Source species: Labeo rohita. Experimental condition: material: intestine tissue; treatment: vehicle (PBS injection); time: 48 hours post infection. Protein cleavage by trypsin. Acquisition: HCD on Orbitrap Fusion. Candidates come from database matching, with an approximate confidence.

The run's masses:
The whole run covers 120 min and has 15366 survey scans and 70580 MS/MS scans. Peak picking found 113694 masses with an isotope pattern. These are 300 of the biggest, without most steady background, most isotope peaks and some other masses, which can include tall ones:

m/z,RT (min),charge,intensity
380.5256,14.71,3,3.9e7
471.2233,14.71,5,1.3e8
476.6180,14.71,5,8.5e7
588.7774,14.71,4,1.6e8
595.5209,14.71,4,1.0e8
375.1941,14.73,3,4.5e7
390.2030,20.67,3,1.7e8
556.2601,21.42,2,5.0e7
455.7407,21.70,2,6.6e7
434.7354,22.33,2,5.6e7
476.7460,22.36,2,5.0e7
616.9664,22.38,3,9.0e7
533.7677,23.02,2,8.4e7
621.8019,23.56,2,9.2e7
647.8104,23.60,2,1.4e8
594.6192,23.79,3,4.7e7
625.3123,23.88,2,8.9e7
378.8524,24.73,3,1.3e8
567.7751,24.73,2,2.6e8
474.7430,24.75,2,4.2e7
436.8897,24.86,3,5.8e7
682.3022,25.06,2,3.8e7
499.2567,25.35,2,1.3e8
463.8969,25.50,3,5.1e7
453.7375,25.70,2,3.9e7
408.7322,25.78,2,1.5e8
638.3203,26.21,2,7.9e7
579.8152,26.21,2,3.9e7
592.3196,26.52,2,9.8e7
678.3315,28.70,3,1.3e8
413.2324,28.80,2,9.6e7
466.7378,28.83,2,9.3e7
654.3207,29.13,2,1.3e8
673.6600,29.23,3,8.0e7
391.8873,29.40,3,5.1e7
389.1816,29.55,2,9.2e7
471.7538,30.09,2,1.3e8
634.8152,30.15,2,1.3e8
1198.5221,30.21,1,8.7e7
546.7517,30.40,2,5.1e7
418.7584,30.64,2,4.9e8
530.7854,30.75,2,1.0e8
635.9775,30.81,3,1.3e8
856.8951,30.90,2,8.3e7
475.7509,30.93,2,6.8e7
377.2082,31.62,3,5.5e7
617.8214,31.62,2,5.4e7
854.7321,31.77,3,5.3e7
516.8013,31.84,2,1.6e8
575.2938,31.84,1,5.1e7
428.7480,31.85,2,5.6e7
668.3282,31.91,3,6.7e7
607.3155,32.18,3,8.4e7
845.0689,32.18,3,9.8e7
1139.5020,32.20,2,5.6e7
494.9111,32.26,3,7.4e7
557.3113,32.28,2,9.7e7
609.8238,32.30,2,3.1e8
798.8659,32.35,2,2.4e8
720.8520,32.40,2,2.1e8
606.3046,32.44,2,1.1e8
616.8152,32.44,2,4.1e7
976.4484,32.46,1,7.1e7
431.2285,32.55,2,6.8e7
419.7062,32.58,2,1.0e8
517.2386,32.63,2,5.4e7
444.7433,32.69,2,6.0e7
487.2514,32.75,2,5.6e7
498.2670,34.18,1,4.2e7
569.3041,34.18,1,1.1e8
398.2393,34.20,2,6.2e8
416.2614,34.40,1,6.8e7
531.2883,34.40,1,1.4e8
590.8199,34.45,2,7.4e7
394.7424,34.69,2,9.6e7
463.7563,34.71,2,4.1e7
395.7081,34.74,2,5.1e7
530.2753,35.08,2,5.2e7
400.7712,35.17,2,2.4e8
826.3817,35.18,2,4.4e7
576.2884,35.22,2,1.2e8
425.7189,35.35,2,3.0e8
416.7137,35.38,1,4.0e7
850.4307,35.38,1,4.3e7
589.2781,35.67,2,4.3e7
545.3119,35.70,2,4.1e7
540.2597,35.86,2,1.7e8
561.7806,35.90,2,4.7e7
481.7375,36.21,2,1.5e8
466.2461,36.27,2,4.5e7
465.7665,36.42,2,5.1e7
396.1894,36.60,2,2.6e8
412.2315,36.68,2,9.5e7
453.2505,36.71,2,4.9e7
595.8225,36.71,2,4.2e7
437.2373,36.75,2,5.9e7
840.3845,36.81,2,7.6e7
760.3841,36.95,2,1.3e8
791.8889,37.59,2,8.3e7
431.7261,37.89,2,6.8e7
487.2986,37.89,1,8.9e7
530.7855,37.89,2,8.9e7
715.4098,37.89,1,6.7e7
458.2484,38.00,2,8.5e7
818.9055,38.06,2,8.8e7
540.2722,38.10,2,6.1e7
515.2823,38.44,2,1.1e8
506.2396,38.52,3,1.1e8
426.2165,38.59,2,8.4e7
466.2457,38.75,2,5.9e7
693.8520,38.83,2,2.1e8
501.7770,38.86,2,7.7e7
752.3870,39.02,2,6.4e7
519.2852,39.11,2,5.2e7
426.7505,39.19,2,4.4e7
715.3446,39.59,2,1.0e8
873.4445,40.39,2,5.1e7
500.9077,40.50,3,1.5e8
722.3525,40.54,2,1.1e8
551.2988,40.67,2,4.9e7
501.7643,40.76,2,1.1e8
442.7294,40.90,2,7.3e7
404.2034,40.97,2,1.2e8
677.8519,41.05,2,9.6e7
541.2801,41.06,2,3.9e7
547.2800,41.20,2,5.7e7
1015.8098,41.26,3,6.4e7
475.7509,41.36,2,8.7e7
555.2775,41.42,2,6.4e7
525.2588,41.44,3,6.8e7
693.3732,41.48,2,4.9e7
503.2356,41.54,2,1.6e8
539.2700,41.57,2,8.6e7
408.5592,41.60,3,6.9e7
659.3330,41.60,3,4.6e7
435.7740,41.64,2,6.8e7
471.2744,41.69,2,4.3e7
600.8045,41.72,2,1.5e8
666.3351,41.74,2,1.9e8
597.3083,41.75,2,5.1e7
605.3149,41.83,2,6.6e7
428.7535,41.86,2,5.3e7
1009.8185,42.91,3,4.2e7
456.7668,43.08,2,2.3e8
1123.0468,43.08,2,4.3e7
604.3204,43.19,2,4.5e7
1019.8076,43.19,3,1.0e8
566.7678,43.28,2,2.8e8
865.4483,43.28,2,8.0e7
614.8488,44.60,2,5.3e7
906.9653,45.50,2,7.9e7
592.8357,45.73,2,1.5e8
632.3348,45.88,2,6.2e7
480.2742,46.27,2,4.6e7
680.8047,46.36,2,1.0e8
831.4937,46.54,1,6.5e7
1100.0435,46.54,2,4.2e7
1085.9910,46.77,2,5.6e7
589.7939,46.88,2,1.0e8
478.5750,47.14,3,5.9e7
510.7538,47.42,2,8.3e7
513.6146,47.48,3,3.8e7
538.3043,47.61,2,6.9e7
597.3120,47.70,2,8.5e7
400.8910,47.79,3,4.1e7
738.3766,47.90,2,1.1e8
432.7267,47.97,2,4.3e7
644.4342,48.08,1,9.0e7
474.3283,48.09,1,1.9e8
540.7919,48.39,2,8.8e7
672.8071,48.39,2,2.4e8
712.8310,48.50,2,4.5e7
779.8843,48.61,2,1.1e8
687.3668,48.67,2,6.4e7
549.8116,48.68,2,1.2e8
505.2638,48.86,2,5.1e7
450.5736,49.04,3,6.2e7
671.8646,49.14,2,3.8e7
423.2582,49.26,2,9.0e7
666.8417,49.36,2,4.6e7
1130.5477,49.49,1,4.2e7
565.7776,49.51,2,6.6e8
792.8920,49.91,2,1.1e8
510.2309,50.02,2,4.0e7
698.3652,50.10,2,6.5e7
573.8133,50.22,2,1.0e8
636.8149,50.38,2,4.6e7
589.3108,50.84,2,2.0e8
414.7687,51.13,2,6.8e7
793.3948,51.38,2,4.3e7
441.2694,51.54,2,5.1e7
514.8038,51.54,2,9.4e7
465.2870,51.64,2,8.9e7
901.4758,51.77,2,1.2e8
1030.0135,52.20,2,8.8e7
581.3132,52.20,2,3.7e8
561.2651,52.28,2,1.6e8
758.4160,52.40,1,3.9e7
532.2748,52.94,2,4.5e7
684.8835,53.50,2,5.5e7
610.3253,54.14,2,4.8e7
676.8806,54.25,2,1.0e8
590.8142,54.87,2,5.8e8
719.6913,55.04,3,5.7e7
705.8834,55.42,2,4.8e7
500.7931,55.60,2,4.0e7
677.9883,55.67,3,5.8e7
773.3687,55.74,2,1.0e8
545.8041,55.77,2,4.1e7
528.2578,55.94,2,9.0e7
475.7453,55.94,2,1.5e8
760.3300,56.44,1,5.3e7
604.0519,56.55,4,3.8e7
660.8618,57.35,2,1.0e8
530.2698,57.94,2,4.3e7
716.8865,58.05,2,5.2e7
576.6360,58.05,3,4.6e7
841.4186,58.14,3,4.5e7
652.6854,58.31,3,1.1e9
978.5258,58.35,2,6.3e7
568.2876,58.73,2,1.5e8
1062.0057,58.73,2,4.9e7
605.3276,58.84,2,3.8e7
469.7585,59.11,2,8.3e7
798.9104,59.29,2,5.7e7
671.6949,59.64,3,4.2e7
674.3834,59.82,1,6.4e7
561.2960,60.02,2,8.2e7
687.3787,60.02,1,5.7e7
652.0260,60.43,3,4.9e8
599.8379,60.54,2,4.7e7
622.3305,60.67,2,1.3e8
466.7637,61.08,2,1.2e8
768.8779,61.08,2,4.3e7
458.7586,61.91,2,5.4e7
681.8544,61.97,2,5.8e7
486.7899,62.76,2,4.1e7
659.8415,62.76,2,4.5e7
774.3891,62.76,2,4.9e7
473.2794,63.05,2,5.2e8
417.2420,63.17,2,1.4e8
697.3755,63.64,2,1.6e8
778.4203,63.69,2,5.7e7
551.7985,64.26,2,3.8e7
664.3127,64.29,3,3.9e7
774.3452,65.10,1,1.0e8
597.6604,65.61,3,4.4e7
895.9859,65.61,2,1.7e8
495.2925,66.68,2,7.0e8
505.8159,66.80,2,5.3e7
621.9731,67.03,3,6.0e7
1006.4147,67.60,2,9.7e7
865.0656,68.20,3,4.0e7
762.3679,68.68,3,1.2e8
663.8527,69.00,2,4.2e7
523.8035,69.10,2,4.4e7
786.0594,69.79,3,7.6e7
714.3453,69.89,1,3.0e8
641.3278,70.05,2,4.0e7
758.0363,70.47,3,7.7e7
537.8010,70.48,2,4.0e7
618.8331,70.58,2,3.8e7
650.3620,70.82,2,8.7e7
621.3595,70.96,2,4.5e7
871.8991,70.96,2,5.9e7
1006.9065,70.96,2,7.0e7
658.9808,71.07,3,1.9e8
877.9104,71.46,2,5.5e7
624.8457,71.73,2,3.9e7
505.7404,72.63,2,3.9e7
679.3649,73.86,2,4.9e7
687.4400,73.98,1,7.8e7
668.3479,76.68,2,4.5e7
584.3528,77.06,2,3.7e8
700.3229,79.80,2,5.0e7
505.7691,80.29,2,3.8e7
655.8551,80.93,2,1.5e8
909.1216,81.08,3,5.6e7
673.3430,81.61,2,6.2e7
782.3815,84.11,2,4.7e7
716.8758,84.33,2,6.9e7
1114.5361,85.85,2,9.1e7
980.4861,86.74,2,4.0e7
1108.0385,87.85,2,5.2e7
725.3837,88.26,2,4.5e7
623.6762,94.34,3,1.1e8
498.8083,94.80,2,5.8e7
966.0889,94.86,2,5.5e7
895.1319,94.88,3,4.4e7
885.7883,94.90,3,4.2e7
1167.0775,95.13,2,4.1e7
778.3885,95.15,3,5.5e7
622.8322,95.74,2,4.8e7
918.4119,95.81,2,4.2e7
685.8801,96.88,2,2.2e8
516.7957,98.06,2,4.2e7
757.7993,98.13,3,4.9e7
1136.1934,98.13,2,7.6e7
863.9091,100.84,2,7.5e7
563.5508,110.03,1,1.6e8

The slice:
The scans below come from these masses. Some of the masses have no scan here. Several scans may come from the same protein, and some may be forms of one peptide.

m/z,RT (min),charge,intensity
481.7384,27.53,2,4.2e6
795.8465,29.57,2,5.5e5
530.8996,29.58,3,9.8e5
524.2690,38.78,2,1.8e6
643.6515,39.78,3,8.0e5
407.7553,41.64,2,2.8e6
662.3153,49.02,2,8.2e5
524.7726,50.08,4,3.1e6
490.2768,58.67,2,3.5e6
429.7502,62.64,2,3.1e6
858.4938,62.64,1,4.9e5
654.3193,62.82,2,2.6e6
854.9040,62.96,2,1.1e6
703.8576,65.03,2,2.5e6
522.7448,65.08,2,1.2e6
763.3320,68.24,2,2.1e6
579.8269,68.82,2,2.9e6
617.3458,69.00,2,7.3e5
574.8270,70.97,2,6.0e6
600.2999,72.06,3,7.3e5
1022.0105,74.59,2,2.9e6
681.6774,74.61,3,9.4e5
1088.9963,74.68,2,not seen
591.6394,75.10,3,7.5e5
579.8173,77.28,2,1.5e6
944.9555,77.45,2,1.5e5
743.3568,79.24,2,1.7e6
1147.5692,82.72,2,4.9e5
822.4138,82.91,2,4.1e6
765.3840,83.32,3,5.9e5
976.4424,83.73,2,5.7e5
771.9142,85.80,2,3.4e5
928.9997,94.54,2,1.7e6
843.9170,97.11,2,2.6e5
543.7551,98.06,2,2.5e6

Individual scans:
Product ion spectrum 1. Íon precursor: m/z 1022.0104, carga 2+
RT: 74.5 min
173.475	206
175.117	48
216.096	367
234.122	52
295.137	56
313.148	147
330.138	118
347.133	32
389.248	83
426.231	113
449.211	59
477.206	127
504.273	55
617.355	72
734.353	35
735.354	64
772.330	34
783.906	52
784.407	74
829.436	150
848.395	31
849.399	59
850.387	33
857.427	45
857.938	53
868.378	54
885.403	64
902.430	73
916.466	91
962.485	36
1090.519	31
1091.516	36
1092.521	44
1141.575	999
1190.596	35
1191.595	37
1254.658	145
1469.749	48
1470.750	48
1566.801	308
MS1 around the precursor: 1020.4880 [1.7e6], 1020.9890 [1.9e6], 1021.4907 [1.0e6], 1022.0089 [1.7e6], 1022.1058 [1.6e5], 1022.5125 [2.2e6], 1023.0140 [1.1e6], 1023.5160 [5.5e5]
Putative peptide: NTNFPSQLPQSPDIDTLR 99%
Identified fragments: 175.117 -> y1; 216.096 -> b2; 295.137 -> int PSQ-H2O; 313.148 -> int PSQ; 330.138 -> b3; 389.248 -> y3; 426.231 -> int PSQL; 449.211 -> a4; 477.206 -> b4; 504.273 -> y4; 617.355 -> y5; 783.906 -> y14^2+; 784.407 -> y14^2+ isotope; 829.436 -> y7; 885.403 -> b8-NH3; 902.430 -> b8; 916.466 -> y8; 1141.575 -> y10; 1254.658 -> y11; 1469.749 -> y13; 1470.750 -> y13 isotope; 1566.801 -> y14

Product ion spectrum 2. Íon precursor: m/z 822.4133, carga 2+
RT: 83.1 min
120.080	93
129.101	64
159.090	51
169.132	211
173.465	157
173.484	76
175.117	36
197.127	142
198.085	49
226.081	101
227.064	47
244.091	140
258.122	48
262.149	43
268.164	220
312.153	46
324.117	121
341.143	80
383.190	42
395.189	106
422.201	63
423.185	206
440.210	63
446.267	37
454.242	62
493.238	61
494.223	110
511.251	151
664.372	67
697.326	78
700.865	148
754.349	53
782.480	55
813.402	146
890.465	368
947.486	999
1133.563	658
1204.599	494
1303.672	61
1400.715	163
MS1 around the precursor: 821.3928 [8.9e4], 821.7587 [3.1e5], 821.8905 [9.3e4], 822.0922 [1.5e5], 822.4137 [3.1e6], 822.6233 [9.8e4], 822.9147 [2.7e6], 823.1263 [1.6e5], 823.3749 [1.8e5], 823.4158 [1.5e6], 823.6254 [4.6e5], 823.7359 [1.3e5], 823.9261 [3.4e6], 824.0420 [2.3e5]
Putative peptide: QDPVAWGPEFAAISR 99%
Identified fragments: 120.080 -> Imm-F; 159.090 -> Imm-W; 169.132 -> int PV-CO; 175.117 -> y1; 197.127 -> int PV; 226.081 -> b2-H2O; 227.064 -> b2-NH3; 244.091 -> b2; 258.122 -> int AW; 262.149 -> y2; 268.164 -> int PVA; 312.153 -> int DPV; 324.117 -> b3-NH3; 341.143 -> b3; 383.190 -> int DPVA; 422.201 -> b4-H2O; 423.185 -> b4-NH3; 440.210 -> b4; 446.267 -> y4; 454.242 -> int PVAW; 493.238 -> b5-H2O; 494.223 -> b5-NH3; 511.251 -> b5; 664.372 -> y6; 697.326 -> b6; 700.865 -> y13^2+; 754.349 -> b7; 813.402 -> prec-H2O^2+; 890.465 -> y8; 947.486 -> y9; 1133.563 -> y10; 1204.599 -> y11; 1303.672 -> y12; 1400.715 -> y13

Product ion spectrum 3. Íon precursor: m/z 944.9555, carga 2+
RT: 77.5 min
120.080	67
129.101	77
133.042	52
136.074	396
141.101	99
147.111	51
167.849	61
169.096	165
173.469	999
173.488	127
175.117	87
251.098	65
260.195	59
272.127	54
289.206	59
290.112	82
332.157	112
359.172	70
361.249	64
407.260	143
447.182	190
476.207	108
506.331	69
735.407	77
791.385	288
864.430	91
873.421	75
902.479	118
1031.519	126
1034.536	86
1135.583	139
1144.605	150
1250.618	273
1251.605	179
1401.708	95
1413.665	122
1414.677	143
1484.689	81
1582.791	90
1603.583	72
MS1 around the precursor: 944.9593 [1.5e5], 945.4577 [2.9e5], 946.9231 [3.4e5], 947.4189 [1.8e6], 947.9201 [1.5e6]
Putative peptide: GSYPAYDTGIENDVFIK 99%
Identified fragments: 120.080 -> Imm-F; 129.101 -> y1-H2O; 136.074 -> Imm-Y; 147.111 -> y1; 260.195 -> y2; 290.112 -> b3-H2O; 332.157 -> int YPA; 407.260 -> y3; 447.182 -> int PAYD; 476.207 -> b5; 506.331 -> y4; 735.407 -> y6; 791.385 -> y14^2+; 864.430 -> y7; 1034.536 -> y9; 1135.583 -> y10; 1250.618 -> y11; 1413.665 -> y12; 1414.677 -> y12 isotope; 1484.689 -> y13

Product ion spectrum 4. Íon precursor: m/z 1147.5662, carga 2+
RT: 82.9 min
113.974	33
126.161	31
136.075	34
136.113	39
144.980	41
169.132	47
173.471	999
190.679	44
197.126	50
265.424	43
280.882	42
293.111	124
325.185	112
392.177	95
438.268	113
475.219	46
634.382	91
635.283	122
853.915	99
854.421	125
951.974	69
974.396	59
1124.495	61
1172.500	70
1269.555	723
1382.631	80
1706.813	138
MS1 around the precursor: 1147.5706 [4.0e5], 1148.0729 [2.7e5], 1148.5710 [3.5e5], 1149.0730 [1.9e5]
Putative peptide: YEVPVPLNLPPTPETDENNR 90%
Identified fragments: 136.075 -> Imm-Y; 169.132 -> int VP-CO; 197.126 -> int VP; 293.111 -> b2; 325.185 -> int PLN; 392.177 -> b3; 438.268 -> int PLNL; 634.382 -> int PVPLNL; 635.283 -> y11^2+; 853.915 -> y15^2+; 854.421 -> y15^2+ isotope; 951.974 -> y17^2+; 974.396 -> y8; 1172.500 -> y10; 1269.555 -> y11; 1382.631 -> y12; 1706.813 -> y15

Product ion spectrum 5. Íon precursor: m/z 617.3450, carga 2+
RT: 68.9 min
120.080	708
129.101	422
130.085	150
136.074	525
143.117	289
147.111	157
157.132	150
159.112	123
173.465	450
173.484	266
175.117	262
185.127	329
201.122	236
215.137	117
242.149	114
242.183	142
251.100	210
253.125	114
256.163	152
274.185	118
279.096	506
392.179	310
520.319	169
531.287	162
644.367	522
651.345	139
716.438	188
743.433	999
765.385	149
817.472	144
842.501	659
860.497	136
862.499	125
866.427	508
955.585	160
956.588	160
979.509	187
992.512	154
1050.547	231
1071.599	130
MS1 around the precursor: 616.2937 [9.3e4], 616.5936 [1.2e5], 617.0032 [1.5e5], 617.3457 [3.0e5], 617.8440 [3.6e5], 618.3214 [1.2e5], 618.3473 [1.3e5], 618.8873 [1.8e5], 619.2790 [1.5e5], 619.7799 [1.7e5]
Putative peptide: YDIVVIQEVR 99%
Identified fragments: 136.074 -> Imm-Y; 175.117 -> y1; 242.149 -> int IQ; 251.100 -> a2; 274.185 -> y2; 279.096 -> b2; 392.179 -> b3; 531.287 -> y4; 644.367 -> y5; 743.433 -> y6; 842.501 -> y7; 955.585 -> y8; 956.588 -> y8 isotope

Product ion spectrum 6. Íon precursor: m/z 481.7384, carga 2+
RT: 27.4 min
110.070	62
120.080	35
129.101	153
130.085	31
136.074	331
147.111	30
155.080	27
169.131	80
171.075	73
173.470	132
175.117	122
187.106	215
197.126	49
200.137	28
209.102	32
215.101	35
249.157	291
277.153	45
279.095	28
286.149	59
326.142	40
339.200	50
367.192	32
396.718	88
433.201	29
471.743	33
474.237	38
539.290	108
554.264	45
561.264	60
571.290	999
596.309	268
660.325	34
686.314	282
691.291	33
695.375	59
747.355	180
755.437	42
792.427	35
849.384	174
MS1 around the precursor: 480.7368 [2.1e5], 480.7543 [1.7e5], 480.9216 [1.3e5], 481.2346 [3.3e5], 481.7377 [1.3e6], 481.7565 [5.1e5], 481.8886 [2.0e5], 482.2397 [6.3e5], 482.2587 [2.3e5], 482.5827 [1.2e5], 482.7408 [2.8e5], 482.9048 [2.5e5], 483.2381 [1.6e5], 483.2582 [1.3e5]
Putative peptide: IYDPNNAR 99%
Identified fragments: 136.074 -> Imm-Y; 175.117 -> y1; 249.157 -> a2; 277.153 -> b2; 279.095 -> int YD; 286.149 -> y5^2+; 326.142 -> int PNN; 474.237 -> y4; 554.264 -> y5-NH3; 571.290 -> y5; 686.314 -> y6; 849.384 -> y7

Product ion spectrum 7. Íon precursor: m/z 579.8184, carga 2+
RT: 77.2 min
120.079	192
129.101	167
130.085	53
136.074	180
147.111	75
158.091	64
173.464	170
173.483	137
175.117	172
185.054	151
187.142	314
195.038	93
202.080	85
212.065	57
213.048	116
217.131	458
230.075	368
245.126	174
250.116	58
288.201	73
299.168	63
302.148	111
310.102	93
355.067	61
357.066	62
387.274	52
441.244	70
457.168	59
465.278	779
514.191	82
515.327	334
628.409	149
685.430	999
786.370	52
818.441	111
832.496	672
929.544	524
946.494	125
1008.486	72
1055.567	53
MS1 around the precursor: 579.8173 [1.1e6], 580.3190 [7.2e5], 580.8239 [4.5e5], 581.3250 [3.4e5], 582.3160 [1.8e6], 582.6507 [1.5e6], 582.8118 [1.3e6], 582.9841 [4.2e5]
Putative peptide: DNPFGIQVIR 99%
Identified fragments: 120.079 -> Imm-F; 158.091 -> y1-NH3; 175.117 -> y1; 202.080 -> a2; 212.065 -> b2-H2O; 213.048 -> b2-NH3; 217.131 -> int PF-CO; 230.075 -> b2; 245.126 -> int PF; 288.201 -> y2; 299.168 -> int GIQ; 302.148 -> int PFG; 310.102 -> b3-NH3; 457.168 -> b4-NH3; 465.278 -> y8^2+; 514.191 -> b5-NH3; 515.327 -> y4; 628.409 -> y5; 685.430 -> y6; 832.496 -> y7; 929.544 -> y8

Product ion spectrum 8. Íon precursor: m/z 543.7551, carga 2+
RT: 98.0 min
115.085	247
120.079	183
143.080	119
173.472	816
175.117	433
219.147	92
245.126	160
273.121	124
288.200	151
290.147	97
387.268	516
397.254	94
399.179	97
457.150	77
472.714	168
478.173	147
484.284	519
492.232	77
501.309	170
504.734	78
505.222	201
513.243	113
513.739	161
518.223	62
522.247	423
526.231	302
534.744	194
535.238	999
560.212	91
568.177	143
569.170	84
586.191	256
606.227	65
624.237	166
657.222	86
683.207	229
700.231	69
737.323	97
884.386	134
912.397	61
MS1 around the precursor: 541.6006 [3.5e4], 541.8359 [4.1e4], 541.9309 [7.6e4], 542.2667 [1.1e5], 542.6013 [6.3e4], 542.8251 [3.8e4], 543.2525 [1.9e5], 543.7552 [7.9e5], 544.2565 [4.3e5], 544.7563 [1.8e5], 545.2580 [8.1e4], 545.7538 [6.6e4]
Putative peptide: no confident match

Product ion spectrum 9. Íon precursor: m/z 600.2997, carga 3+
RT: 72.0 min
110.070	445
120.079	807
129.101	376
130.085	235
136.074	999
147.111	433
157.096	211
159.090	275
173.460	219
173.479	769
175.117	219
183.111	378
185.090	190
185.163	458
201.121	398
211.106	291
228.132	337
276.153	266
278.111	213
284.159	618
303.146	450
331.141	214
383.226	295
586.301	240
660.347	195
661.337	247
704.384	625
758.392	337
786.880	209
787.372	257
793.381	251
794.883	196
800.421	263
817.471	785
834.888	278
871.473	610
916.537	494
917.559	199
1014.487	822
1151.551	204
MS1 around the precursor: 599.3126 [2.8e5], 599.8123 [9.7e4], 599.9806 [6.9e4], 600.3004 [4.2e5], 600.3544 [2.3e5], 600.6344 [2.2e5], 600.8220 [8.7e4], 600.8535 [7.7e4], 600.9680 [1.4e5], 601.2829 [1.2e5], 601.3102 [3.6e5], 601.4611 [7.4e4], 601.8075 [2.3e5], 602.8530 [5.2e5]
Putative peptide: LNSYGLHPFYMSLEK 90%
Identified fragments: 110.070 -> Imm-H; 120.079 -> Imm-F; 129.101 -> y1-H2O; 130.085 -> y1-NH3; 136.074 -> Imm-Y; 147.111 -> y1; 211.106 -> b2-NH3; 228.132 -> b2; 276.153 -> y2; 834.888 -> y14-NH3^2+; 1014.487 -> y8; 1151.551 -> y9
Likely also present: SPVVLSVLTER (2+), giving 175.117 -> y1; 185.090 -> b2; 284.159 -> b3; 383.226 -> b4; 704.384 -> y6; 817.471 -> y7; 916.537 -> y8

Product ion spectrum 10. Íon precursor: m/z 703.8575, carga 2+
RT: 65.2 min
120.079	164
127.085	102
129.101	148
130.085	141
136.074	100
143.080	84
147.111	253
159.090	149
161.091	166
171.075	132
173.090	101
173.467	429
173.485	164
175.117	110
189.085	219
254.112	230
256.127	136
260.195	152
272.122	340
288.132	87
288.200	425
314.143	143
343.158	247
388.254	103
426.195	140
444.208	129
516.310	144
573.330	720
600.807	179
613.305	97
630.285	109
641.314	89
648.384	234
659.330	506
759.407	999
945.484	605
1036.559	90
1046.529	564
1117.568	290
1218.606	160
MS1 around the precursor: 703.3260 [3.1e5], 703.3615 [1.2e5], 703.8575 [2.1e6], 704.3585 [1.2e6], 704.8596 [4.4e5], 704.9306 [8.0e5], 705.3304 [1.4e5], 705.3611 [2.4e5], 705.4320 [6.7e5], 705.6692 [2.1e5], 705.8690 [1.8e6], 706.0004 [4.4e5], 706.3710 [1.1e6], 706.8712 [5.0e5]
Putative peptide: TSTATWWGQQIK 99%
Identified fragments: 129.101 -> y1-H2O; 130.085 -> y1-NH3; 147.111 -> y1; 159.090 -> Imm-W; 161.091 -> a2; 171.075 -> b2-H2O; 173.090 -> int TA; 189.085 -> b2; 260.195 -> y2; 272.122 -> b3-H2O; 288.132 -> int TW; 314.143 -> int GQQ; 343.158 -> b4-H2O; 388.254 -> y3; 444.208 -> b5-H2O; 516.310 -> y4; 573.330 -> y5; 600.807 -> y10-H2O^2+; 630.285 -> b6-H2O; 759.407 -> y6; 945.484 -> y7; 1046.529 -> y8; 1117.568 -> y9; 1218.606 -> y10

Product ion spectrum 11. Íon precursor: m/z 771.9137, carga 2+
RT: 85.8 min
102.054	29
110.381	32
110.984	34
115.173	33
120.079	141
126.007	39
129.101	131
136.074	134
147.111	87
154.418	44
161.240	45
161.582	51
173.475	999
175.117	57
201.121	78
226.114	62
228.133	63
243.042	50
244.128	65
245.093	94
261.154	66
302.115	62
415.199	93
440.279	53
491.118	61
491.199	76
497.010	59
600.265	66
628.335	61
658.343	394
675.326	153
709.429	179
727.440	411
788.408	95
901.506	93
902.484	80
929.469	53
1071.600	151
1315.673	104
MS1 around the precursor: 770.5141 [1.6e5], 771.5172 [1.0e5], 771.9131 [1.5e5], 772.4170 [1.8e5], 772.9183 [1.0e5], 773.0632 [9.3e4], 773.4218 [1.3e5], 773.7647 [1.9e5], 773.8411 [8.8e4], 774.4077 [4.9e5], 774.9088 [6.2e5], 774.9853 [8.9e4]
Putative peptide: LNPM[Oxidation]GLLIALDDNK 99%
Identified fragments: 129.101 -> y1-H2O; 147.111 -> y1; 228.133 -> b2; 244.128 -> y2-NH3; 261.154 -> y2; 302.115 -> int PM[Oxidation]G; 415.199 -> int PM[Oxidation]GL; 491.199 -> y4; 658.343 -> y12^2+; 675.326 -> y6; 788.408 -> y7; 901.506 -> y8; 1071.600 -> y10; 1315.673 -> y12

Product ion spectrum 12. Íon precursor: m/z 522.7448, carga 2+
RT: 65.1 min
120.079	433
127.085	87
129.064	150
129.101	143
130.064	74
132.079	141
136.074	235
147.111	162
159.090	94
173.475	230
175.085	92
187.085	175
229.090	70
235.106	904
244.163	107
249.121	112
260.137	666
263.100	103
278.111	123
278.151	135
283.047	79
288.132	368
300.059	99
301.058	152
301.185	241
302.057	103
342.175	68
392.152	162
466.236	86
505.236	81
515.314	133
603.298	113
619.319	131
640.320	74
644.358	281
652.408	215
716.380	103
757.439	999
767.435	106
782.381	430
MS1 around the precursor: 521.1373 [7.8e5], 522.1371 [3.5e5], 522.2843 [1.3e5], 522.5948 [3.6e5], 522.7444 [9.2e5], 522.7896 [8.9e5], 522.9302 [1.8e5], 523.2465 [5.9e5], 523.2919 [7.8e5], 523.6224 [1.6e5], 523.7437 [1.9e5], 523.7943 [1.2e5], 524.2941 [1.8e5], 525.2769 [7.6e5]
Putative peptide: DFYNNIMK 95%
Identified fragments: 120.079 -> Imm-F; 129.101 -> y1-H2O; 136.074 -> Imm-Y; 147.111 -> y1; 235.106 -> a2; 263.100 -> b2; 278.151 -> y2; 342.175 -> int NNI; 392.152 -> int YNN; 505.236 -> int YNNI; 619.319 -> y5; 782.381 -> y6
Likely also present: TWLETIGPK (2+), giving 244.163 -> y2; 288.132 -> b2; 301.185 -> y3; 515.314 -> y5; 644.358 -> y6; 757.439 -> y7

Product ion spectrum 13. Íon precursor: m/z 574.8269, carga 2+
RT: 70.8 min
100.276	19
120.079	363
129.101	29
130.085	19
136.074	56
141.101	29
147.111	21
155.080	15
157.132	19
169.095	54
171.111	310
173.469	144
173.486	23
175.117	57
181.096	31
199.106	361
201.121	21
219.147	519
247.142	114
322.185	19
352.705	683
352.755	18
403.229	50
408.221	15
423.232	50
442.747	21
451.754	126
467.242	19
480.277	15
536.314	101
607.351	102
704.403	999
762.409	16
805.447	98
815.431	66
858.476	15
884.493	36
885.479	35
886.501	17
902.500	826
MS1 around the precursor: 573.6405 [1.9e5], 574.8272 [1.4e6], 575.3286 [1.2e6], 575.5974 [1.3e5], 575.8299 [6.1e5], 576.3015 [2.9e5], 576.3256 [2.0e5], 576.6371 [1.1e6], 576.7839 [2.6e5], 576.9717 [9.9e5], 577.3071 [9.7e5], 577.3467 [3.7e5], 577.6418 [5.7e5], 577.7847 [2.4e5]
Putative peptide: FVPTPALTFR 99%
Identified fragments: 120.079 -> Imm-F; 141.101 -> int PA-CO; 169.095 -> int PA; 171.111 -> int PT-CO; 175.117 -> y1; 181.096 -> int PT-H2O; 199.106 -> int PT; 219.147 -> a2; 247.142 -> b2; 322.185 -> y2; 352.705 -> y6^2+; 403.229 -> y7^2+; 423.232 -> y3; 442.747 -> y8-H2O^2+; 451.754 -> y8^2+; 480.277 -> int PTPAL; 536.314 -> y4; 607.351 -> y5; 704.403 -> y6; 805.447 -> y7; 884.493 -> y8-H2O; 885.479 -> y8-NH3; 902.500 -> y8

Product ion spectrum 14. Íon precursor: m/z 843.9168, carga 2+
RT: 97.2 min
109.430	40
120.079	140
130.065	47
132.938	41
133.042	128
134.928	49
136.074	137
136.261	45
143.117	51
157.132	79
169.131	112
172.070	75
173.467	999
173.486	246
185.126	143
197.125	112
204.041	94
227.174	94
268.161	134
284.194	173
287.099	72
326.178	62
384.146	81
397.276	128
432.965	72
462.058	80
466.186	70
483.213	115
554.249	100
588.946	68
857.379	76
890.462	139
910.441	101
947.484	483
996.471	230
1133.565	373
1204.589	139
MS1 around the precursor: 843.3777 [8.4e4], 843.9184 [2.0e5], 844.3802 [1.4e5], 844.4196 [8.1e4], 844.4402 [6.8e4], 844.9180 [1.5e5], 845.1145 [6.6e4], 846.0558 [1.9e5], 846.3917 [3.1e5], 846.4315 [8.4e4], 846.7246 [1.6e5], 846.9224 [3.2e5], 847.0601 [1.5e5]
Against scan 2, the neutral mass is about 43.01 Da heavier. The peaks in common include scan 2's y8, y9, y10 and y11. Moved by the same mass: that scan's b2 to 287.099, b3 to 384.146, b4 to 483.213, b5 to 554.249.
Putative peptide: [Carbamyl]-QDPVAWGPEFAAISR 90%
Identified fragments: 120.079 -> Imm-F; 172.070 -> b1; 268.161 -> int PVA; 287.099 -> b2; 384.146 -> b3; 466.186 -> b4-NH3; 483.213 -> b4; 554.249 -> b5; 890.462 -> y8; 947.484 -> y9; 1133.565 -> y10; 1204.589 -> y11

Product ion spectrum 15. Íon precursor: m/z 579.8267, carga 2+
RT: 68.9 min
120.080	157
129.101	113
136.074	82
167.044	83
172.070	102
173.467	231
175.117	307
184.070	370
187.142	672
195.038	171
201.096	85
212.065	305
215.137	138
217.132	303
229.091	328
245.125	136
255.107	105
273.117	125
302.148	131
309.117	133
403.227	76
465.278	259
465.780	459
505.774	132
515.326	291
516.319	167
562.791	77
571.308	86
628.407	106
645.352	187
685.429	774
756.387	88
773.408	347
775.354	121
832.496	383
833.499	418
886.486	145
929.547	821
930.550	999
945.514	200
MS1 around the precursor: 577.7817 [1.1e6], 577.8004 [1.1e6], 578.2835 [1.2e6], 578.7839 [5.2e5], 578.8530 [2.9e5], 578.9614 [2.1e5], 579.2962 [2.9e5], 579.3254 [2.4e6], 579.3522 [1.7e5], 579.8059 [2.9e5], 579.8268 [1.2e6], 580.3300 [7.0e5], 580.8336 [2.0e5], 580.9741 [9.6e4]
Putative peptide: NNPFGIQVIR via the M+1 peak 99%
Identified fragments: 120.080 -> Imm-F; 175.117 -> y1; 201.096 -> a2; 212.065 -> b2-NH3; 229.091 -> b2; 302.148 -> int PFG; 309.117 -> b3-NH3; 465.278 -> y8^2+; 465.780 -> y8^2+ isotope; 515.326 -> y4; 628.407 -> y5; 685.429 -> y6; 832.496 -> y7; 833.499 -> y7 isotope; 929.547 -> y8; 930.550 -> y8 isotope

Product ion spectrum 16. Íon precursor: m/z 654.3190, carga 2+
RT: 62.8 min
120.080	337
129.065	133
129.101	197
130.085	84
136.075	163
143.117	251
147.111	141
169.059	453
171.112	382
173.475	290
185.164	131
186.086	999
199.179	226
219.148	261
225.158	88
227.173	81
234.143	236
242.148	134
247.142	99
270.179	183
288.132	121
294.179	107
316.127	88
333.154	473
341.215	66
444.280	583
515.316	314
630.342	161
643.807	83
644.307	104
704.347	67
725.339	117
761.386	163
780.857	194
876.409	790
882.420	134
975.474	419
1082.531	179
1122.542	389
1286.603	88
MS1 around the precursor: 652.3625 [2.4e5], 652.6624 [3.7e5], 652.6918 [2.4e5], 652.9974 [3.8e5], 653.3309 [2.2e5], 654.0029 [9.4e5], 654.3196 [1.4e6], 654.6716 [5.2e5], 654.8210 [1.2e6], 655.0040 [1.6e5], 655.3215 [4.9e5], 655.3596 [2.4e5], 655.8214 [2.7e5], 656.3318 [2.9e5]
Putative peptide: GQFVDMDAPLSK 50%; else GQFVDMDAPISK 50%
Leucine and isoleucine cannot be told apart here.
Identified fragments, assuming the first: 120.080 -> Imm-F; 129.101 -> y1-H2O; 130.085 -> y1-NH3; 147.111 -> y1; 169.059 -> b2-NH3; 186.086 -> b2; 219.148 -> int FV-CO; 234.143 -> y2; 247.142 -> int FV; 316.127 -> b3-NH3; 333.154 -> b3; 444.280 -> y4; 515.316 -> y5; 630.342 -> y6; 761.386 -> y7; 876.409 -> y8; 975.474 -> y9; 1122.542 -> y10

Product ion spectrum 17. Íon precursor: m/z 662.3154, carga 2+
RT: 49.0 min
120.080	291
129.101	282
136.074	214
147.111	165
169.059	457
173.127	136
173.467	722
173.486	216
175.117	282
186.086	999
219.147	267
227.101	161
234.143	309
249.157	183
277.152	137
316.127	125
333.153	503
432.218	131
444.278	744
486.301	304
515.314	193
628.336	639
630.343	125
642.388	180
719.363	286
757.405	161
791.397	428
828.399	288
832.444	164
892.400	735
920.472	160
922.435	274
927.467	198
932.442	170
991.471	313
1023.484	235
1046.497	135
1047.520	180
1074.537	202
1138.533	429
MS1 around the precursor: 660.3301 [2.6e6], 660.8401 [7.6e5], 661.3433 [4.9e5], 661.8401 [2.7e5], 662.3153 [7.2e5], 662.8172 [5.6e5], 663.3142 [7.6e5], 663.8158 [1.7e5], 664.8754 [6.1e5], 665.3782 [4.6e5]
Putative peptide: GQFVDM[Oxidation]DAPLSK 50%; else GQFVDM[Oxidation]DAPISK 50%
Leucine and isoleucine cannot be told apart here.
Identified fragments, assuming the first: 120.080 -> Imm-F; 129.101 -> y1-H2O; 147.111 -> y1; 169.059 -> b2-NH3; 186.086 -> b2; 234.143 -> y2; 316.127 -> b3-NH3; 333.153 -> b3; 432.218 -> b4; 444.278 -> y4; 515.314 -> y5; 630.343 -> y6; 828.399 -> y8-CH4SO; 892.400 -> y8; 927.467 -> y9-CH4SO; 991.471 -> y9; 1074.537 -> y10-CH4SO; 1138.533 -> y10

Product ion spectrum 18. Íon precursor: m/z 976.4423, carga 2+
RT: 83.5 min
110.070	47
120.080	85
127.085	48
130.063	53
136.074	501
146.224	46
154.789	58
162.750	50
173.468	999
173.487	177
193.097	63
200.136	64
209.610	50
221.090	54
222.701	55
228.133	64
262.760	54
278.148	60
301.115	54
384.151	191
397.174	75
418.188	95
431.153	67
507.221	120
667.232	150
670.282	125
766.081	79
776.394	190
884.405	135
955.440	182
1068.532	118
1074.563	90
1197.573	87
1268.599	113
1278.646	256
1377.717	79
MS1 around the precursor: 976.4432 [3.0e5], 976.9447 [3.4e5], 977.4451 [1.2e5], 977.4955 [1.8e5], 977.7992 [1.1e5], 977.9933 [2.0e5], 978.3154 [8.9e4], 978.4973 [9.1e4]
Putative peptide: YGYANDAEIATLYNDMK 99%
Identified fragments: 136.074 -> Imm-Y; 193.097 -> a2; 221.090 -> b2; 278.148 -> y2; 384.151 -> b3; 507.221 -> y4; 667.232 -> b6-NH3; 670.282 -> y5; 884.405 -> y7; 955.440 -> y8; 1068.532 -> y9; 1197.573 -> y10; 1268.599 -> y11

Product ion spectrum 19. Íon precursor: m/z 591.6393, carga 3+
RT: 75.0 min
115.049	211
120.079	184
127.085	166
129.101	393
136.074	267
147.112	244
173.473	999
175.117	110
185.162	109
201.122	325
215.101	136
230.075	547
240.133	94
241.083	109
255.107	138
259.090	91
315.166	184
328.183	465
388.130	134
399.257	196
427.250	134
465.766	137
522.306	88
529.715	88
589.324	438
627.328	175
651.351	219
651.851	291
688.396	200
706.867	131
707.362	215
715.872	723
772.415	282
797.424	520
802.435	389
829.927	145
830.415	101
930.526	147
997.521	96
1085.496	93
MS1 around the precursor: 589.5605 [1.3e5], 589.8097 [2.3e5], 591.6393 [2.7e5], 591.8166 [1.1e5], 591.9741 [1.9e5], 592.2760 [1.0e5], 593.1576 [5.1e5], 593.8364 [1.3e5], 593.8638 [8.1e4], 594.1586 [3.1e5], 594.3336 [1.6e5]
Putative peptide: GGDLEEELKNVTNNLK 99%
Identified fragments: 115.049 -> b2; 129.101 -> y1-H2O; 147.112 -> y1; 201.122 -> int VT; 230.075 -> b3; 259.090 -> int EE; 315.166 -> int NVT; 388.130 -> int EEE; 465.766 -> y8^2+; 522.306 -> y9^2+; 589.324 -> y5; 651.351 -> y11^2+; 651.851 -> y11^2+ isotope; 688.396 -> y6; 706.867 -> y12-H2O^2+; 707.362 -> y12-NH3^2+; 715.872 -> y12^2+; 772.415 -> y13^2+; 802.435 -> y7; 829.927 -> y14^2+; 930.526 -> y8; 1085.496 -> b10

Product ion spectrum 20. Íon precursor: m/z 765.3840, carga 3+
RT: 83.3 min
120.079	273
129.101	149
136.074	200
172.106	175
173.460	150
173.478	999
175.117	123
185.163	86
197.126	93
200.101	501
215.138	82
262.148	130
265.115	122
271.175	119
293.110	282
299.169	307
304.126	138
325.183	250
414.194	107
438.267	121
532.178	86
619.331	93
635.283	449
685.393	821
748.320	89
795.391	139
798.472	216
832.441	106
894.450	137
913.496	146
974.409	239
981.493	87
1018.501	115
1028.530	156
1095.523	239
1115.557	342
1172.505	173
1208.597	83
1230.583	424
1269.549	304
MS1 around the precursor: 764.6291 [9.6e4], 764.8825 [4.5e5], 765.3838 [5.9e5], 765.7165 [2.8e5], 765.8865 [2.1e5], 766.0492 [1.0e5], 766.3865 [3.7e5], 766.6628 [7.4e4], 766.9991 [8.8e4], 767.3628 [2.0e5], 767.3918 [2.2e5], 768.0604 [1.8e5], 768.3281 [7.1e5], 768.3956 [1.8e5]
Same neutral mass as scan 4, in a different charge state and at about the same time. Shared peaks include that scan's b2, y8, y10, y11 and y11^2+.
Putative peptide: YEVPVPLNLPPTPETDENNR 90%
Identified fragments: 136.074 -> Imm-Y; 175.117 -> y1; 265.115 -> a2; 293.110 -> b2; 325.183 -> int PLN; 438.267 -> int PLNL; 635.283 -> y11^2+; 748.320 -> y6; 974.409 -> y8; 1172.505 -> y10; 1269.549 -> y11

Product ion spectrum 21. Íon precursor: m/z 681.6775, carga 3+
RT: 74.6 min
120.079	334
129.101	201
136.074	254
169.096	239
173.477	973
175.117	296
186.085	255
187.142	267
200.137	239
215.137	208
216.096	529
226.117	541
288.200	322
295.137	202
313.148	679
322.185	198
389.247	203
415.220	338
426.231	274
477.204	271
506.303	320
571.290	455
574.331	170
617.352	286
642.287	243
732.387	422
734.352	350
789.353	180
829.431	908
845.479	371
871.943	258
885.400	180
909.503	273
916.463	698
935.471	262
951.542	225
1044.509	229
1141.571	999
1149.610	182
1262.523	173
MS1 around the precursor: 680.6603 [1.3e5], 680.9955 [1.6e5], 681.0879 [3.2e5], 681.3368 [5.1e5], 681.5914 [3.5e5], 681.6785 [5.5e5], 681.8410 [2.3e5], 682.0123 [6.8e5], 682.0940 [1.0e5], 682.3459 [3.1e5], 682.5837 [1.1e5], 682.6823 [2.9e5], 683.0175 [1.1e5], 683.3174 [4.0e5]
Same neutral mass as scan 1, in a different charge state and at about the same time. The peaks in common include that scan's b2, b4, y1, y3, y5, y7, y8 and y10.
Putative peptide: NTNFPSQLPQSPDIDTLR 99%
Identified fragments: 120.079 -> Imm-F; 175.117 -> y1; 187.142 -> int TL-CO; 215.137 -> int TL; 216.096 -> b2; 226.117 -> int PQ; 288.200 -> y2; 295.137 -> int PSQ-H2O; 313.148 -> int PSQ; 389.247 -> y3; 415.220 -> y7^2+; 426.231 -> int PSQL; 477.204 -> b4; 571.290 -> y10^2+; 617.352 -> y5; 732.387 -> y6; 789.353 -> b7; 829.431 -> y7; 885.400 -> b8-NH3; 916.463 -> y8; 1141.571 -> y10
Likely also present: LAHLAPELPAVAEFSTAETMGHSADR (4+), giving 322.185 -> b3; 506.303 -> b5; 642.287 -> y6; 845.479 -> b8; 1262.523 -> y12

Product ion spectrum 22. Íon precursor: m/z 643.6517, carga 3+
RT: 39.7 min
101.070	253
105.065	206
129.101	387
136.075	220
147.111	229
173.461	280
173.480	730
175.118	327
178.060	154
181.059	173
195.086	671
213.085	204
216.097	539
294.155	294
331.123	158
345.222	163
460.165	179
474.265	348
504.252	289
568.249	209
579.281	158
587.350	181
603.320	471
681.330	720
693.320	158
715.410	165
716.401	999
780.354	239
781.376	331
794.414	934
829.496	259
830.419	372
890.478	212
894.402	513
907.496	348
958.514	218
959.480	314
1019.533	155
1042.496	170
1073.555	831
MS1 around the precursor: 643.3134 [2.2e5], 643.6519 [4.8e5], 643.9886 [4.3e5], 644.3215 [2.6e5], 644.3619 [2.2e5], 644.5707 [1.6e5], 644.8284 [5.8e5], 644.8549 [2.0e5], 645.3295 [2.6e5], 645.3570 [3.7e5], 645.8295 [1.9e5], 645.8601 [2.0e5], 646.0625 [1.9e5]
Putative peptide: SQSAHGILLQNSNAM[Oxidation]DVK 90%
Identified fragments: 101.070 -> Imm-Q; 129.101 -> y1-H2O; 147.111 -> y1; 216.097 -> b2; 568.249 -> b6; 579.281 -> y5; 681.330 -> b7; 693.320 -> y6; 780.354 -> y7; 794.414 -> b8; 890.478 -> b9-NH3; 894.402 -> y8; 907.496 -> b9

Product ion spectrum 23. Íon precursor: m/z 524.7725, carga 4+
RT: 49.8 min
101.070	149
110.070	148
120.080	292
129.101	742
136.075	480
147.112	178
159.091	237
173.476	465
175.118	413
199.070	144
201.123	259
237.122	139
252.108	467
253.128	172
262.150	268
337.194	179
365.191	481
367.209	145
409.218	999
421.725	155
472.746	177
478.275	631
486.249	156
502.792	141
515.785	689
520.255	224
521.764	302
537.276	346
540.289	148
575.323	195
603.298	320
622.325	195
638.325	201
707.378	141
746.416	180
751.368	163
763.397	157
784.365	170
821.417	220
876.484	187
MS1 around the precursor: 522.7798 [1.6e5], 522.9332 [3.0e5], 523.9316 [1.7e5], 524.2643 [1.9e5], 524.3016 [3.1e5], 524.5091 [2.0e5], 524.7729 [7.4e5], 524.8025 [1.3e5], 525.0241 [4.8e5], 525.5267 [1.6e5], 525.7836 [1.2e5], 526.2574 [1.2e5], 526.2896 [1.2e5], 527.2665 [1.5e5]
Putative peptide: GGHILPWQKPETNTQFSR 99%
Identified fragments: 101.070 -> Imm-Q; 110.070 -> Imm-H; 120.080 -> Imm-F; 159.091 -> Imm-W; 175.118 -> y1; 252.108 -> b3; 262.150 -> y2; 365.191 -> b4; 409.218 -> y3; 478.275 -> b5; 537.276 -> y4; 540.289 -> int PWQK; 575.323 -> b6; 622.325 -> b11^2+; 638.325 -> y5

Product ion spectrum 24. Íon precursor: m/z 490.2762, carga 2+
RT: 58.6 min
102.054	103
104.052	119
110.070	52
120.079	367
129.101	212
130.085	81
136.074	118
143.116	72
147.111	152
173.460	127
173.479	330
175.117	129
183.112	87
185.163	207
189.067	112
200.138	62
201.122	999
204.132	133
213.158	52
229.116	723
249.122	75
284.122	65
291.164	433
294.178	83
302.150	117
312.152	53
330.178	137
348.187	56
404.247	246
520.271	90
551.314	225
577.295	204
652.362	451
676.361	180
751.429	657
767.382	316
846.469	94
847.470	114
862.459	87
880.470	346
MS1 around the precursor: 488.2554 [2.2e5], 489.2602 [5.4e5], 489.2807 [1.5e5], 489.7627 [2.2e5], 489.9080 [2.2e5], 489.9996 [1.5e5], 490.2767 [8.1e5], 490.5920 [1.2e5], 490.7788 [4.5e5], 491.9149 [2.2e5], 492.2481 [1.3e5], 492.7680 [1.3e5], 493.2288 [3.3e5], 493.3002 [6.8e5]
Putative peptide: VEVTFLSGK 99%
Identified fragments: 102.054 -> Imm-E; 120.079 -> Imm-F; 129.101 -> y1-H2O; 130.085 -> y1-NH3; 147.111 -> y1; 201.122 -> a2; 204.132 -> y2; 229.116 -> b2; 249.122 -> int TF; 291.164 -> y3; 330.178 -> int VTF-H2O; 348.187 -> int VTF; 404.247 -> y4; 551.314 -> y5; 652.362 -> y6; 751.429 -> y7; 862.459 -> y8-H2O; 880.470 -> y8
Likely also present: MGIVGPEFK (2+), giving 189.067 -> b2; 294.178 -> y2; 302.150 -> b3; 520.271 -> y4; 577.295 -> y5; 676.361 -> y6; 846.469 -> y8

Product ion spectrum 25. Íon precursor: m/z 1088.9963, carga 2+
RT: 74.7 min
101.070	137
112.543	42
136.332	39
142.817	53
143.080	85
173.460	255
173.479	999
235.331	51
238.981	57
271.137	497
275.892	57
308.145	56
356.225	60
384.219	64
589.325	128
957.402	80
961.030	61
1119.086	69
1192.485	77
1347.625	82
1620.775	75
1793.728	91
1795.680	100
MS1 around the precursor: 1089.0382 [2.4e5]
Putative peptide: AAQIPYDVQYADIDYM[Oxidation]ER 60%
Identified fragments: 101.070 -> Imm-Q; 143.080 -> b2; 271.137 -> b3; 384.219 -> b4; 957.402 -> y7

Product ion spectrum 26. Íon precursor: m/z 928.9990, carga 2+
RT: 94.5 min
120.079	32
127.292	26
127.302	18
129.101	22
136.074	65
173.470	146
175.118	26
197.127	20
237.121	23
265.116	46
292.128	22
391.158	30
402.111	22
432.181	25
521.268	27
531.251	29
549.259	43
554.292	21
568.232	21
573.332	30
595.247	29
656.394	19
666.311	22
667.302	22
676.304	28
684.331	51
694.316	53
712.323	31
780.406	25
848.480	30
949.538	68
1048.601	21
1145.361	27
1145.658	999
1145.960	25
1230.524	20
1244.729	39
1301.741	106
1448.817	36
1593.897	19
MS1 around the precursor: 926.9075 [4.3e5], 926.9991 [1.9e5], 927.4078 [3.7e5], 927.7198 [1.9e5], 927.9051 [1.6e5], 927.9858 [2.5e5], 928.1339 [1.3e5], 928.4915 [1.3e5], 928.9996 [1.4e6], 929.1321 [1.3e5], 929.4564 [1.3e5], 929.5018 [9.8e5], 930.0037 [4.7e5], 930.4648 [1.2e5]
Putative peptide: YTGSFGVPVTFSNVLLR 99%
Identified fragments: 120.079 -> Imm-F; 136.074 -> Imm-Y; 175.118 -> y1; 197.127 -> int VP; 237.121 -> a2; 265.116 -> b2; 292.128 -> int GSF; 391.158 -> b4-H2O; 573.332 -> y10^2+; 595.247 -> b6-H2O; 684.331 -> a7; 694.316 -> b7-H2O; 712.323 -> b7; 949.538 -> y8; 1048.601 -> y9; 1145.658 -> y10; 1244.729 -> y11; 1301.741 -> y12; 1448.817 -> y13

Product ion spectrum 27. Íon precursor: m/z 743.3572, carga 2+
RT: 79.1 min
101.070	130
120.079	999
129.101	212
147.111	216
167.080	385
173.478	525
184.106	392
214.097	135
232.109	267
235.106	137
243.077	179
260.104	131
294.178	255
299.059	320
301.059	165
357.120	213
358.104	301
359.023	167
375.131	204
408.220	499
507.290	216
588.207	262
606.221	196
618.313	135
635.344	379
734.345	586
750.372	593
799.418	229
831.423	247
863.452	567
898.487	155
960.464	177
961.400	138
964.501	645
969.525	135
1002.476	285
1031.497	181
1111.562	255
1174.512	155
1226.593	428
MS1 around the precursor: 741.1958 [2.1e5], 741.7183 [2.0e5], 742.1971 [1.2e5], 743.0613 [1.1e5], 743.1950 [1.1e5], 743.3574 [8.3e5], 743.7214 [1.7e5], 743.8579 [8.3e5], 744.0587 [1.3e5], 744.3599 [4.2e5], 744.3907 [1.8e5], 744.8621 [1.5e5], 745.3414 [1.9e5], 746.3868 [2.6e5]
Putative peptide: QMDFTLDQVNFK 99%
Identified fragments: 101.070 -> a1; 120.079 -> Imm-F; 129.101 -> y1-H2O; 147.111 -> y1; 232.109 -> a2; 243.077 -> b2-NH3; 260.104 -> b2; 294.178 -> y2; 357.120 -> b3-H2O; 358.104 -> b3-NH3; 375.131 -> b3; 408.220 -> y3; 507.290 -> y4; 606.221 -> b5-NH3; 618.313 -> y5-NH3; 635.344 -> y5; 734.345 -> prec-H2O^2+; 750.372 -> y6; 863.452 -> y7; 961.400 -> b8-H2O; 964.501 -> y8; 1111.562 -> y9; 1174.512 -> b10-H2O; 1226.593 -> y10

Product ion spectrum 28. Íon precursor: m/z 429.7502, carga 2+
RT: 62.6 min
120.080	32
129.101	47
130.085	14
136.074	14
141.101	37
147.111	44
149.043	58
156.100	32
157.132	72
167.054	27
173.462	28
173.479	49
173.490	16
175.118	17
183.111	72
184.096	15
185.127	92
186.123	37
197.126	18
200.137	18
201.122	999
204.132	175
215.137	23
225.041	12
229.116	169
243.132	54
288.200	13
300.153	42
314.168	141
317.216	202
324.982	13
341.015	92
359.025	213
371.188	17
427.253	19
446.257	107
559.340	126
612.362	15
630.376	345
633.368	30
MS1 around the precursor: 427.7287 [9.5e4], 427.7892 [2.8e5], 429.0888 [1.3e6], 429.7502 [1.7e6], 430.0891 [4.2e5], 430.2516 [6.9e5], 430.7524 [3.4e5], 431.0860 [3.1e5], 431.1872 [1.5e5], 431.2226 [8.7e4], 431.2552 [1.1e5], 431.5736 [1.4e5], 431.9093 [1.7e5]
Putative peptide: DLALELGK 99%
Identified fragments: 129.101 -> y1-H2O; 130.085 -> y1-NH3; 147.111 -> y1; 157.132 -> int LA-CO; 185.127 -> int LA; 186.123 -> y2-H2O; 201.122 -> a2; 204.132 -> y2; 215.137 -> int LE-CO; 229.116 -> b2; 243.132 -> int LE; 300.153 -> b3; 314.168 -> int ALE; 317.216 -> y3; 427.253 -> int LALE; 446.257 -> y4; 559.340 -> y5; 612.362 -> y6-H2O; 630.376 -> y6

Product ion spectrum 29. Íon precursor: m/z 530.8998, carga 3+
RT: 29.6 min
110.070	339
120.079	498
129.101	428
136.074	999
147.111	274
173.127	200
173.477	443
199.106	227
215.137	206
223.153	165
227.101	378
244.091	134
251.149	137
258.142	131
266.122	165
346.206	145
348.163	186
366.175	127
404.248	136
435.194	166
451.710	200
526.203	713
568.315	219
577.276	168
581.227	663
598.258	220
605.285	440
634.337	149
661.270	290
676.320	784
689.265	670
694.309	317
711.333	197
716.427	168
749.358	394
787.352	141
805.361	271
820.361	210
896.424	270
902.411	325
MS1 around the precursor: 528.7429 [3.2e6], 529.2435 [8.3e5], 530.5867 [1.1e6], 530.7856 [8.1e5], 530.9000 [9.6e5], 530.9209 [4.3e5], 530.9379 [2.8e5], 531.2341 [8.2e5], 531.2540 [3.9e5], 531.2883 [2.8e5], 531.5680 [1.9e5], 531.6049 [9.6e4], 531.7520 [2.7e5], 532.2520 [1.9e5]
Putative peptide: HIDC[Carbamidomethyl]YPEAGSDQAK 99%
Identified fragments: 110.070 -> Imm-H; 129.101 -> y1-H2O; 136.074 -> Imm-Y; 147.111 -> y1; 199.106 -> int PE-CO; 223.153 -> a2; 227.101 -> int PE; 244.091 -> int DQ; 251.149 -> b2; 266.122 -> y5-NH3^2+; 346.206 -> y3; 348.163 -> b3-H2O; 366.175 -> b3; 451.710 -> y9^2+; 526.203 -> b4; 605.285 -> y6; 661.270 -> a5; 676.320 -> y7; 689.265 -> b5; 787.352 -> y8-H2O; 805.361 -> y8; 902.411 -> y9

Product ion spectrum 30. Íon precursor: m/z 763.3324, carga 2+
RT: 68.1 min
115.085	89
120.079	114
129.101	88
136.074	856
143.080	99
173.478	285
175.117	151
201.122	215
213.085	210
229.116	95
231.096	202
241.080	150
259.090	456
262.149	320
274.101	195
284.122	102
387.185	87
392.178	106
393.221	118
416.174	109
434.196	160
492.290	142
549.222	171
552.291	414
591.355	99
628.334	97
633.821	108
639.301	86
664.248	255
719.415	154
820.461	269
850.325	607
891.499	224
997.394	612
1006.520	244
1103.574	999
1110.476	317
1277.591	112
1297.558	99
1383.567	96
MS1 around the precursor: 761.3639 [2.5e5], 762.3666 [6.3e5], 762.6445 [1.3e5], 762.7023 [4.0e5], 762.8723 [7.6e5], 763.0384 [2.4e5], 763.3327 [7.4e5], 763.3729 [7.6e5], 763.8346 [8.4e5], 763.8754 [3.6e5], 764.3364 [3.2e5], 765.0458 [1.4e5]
Putative peptide: AASGELFWDDGDSR 99%
Identified fragments: 115.085 -> a2; 120.079 -> Imm-F; 143.080 -> b2; 175.117 -> y1; 262.149 -> y2; 274.101 -> int SGE; 387.185 -> int SGEL; 416.174 -> b5; 434.196 -> y4; 549.222 -> y5; 664.248 -> y6; 850.325 -> y7; 997.394 -> y8; 1110.476 -> y9; 1383.567 -> y12

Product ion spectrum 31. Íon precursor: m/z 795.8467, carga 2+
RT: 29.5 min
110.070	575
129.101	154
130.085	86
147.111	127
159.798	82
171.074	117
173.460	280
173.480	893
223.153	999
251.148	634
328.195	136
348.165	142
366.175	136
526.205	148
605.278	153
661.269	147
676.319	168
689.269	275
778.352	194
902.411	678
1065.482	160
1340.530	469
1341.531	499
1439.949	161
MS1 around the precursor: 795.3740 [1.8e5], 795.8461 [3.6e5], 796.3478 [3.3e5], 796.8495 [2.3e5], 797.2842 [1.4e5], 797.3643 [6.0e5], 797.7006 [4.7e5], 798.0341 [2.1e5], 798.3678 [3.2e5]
Same neutral mass as scan 29, in a different charge state and at about the same time. The peaks in common include that scan's b2, b3, b4, b5, y1, y6, y7 and y9.
Putative peptide: HIDC[Carbamidomethyl]YPEAGSDQAK 99%
Identified fragments: 110.070 -> Imm-H; 129.101 -> y1-H2O; 130.085 -> y1-NH3; 147.111 -> y1; 223.153 -> a2; 251.148 -> b2; 328.195 -> y3-H2O; 348.165 -> b3-H2O; 366.175 -> b3; 526.205 -> b4; 605.278 -> y6; 661.269 -> a5; 676.319 -> y7; 689.269 -> b5; 902.411 -> y9; 1065.482 -> y10; 1340.530 -> y12; 1341.531 -> y12 isotope

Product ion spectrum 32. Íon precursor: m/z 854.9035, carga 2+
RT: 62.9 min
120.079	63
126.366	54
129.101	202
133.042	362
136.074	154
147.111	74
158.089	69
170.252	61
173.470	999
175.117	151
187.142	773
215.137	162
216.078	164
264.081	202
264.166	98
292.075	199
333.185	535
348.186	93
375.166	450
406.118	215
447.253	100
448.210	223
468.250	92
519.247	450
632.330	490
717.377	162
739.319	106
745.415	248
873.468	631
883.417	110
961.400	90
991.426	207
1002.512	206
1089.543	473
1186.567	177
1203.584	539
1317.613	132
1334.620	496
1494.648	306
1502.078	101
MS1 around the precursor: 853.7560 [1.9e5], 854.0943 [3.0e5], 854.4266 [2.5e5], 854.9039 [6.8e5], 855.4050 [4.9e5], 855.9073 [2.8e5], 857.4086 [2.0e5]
Putative peptide: TIC[Carbamidomethyl]MNSEQILADGTR 50%; else TLC[Carbamidomethyl]MNSEQILADGTR 50%
Leucine and isoleucine cannot be told apart here.
Identified fragments, assuming the first: 133.042 -> Imm-C(cam); 158.089 -> y1-NH3; 175.117 -> y1; 187.142 -> a2; 215.137 -> b2; 264.081 -> int C[Carbamidomethyl]M-CO; 292.075 -> int C[Carbamidomethyl]M; 333.185 -> y3; 375.166 -> b3; 406.118 -> int C[Carbamidomethyl]MN; 448.210 -> y4; 519.247 -> y5; 632.330 -> y6; 739.319 -> y13-NH3^2+; 745.415 -> y7; 873.468 -> y8; 1002.512 -> y9; 1089.543 -> y10; 1186.567 -> y11-NH3; 1203.584 -> y11; 1334.620 -> y12; 1494.648 -> y13

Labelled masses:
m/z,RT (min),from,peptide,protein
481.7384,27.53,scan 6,IYDPNNAR,alpha-glucosidase (A0A498MAV4)
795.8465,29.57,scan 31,HIDC[Carbamidomethyl]YPEAGSDQAK,alpha-glucosidase (A0A498MAV4)
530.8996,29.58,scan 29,HIDC[Carbamidomethyl]YPEAGSDQAK,alpha-glucosidase (A0A498MAV4)
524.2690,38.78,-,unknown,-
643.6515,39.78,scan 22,SQSAHGILLQNSNAM[Oxidation]DVK,alpha-glucosidase (A0A498MAV4)
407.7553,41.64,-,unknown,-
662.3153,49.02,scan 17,GQFVDM[Oxidation]DAPLSK (I or L uncertain),alpha-glucosidase (A0A498MAV4)
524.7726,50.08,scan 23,GGHILPWQKPETNTQFSR,alpha-glucosidase (A0A498MAV4)
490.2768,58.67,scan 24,VEVTFLSGK,alpha-glucosidase (A0A498MAV4)
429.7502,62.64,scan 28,DLALELGK,alpha-glucosidase (A0A498MAV4)
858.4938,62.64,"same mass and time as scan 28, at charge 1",DLALELGK,alpha-glucosidase (A0A498MAV4)
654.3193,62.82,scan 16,GQFVDMDAPLSK (I or L uncertain),alpha-glucosidase (A0A498MAV4)
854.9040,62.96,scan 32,TIC[Carbamidomethyl]MNSEQILADGTR (I or L uncertain),alpha-glucosidase (A0A498MAV4)
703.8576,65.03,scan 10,TSTATWWGQQIK,alpha-glucosidase (A0A498MAV4)
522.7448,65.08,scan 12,DFYNNIMK,alpha-glucosidase (A0A498MAV4)
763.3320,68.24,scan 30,AASGELFWDDGDSR,alpha-glucosidase (A0A498MAV4)
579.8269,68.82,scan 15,NNPFGIQVIR via the M+1 peak,alpha-glucosidase (A0A498MAV4)
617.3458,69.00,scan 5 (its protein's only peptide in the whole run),YDIVVIQEVR,Deoxyribonuclease-1-like protein (A0A498MXI9) (rests on one peptide)
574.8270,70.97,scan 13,FVPTPALTFR,alpha-glucosidase (A0A498MAV4)
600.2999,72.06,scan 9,LNSYGLHPFYMSLEK,alpha-glucosidase (A0A498MAV4)
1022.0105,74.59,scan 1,NTNFPSQLPQSPDIDTLR,alpha-glucosidase (A0A498MAV4)
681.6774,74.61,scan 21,NTNFPSQLPQSPDIDTLR,alpha-glucosidase (A0A498MAV4)
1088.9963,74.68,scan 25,AAQIPYDVQYADIDYM[Oxidation]ER (uncertain),"alpha-glucosidase (A0A498MAV4), if the peptide is right"
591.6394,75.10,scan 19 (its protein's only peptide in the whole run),GGDLEEELKNVTNNLK,Tropomyosin alpha-4 chain (A0ABQ8MYT8) (rests on one peptide)
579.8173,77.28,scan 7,DNPFGIQVIR,alpha-glucosidase (A0A498MAV4) (or a close relative)
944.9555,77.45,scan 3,GSYPAYDTGIENDVFIK,alpha-glucosidase (A0A498MAV4)
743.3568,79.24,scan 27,QMDFTLDQVNFK,alpha-glucosidase (A0A498MAV4)
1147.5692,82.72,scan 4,YEVPVPLNLPPTPETDENNR,alpha-glucosidase (A0A498MAV4)
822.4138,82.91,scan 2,QDPVAWGPEFAAISR,alpha-glucosidase (A0A498MAV4)
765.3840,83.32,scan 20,YEVPVPLNLPPTPETDENNR,alpha-glucosidase (A0A498MAV4)
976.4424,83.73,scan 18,YGYANDAEIATLYNDMK,alpha-glucosidase (A0A498MAV4)
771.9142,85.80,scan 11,LNPM[Oxidation]GLLIALDDNK,alpha-glucosidase (A0A498MAV4)
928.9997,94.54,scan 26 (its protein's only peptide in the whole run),YTGSFGVPVTFSNVLLR,NADH dehydrogenase [ubiquinone] 1 beta subcomplex subunit 3 (A0A498LJ72) (rests on one peptide)
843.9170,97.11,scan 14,[Carbamyl]-QDPVAWGPEFAAISR,alpha-glucosidase (A0A498MAV4)
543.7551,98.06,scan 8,unknown,-

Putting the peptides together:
- Scans 1, 2, 3, 4, 6, 7, 9, 10, 11, 12, 13, 14, 15, 16, 17, 18, 20, 21, 22, 23, 24, 27, 28, 29, 30, 31 and 32: 22 peptides of alpha-glucosidase (ROHU_027176, A0A498MAV4). These scans cover residues 797-824, 900-907, 922-935, 981-1007, 1013-1040, 1048-1057, 1123-1165, 1210-1226, 1245-1256, 1287-1303, 1351-1370, 1419-1433, 1550-1564, 1634-1645 and 1652-1669 of its 1794 residues. 1 of the peptides could also come from a close relative. Scan 25 may belong here too.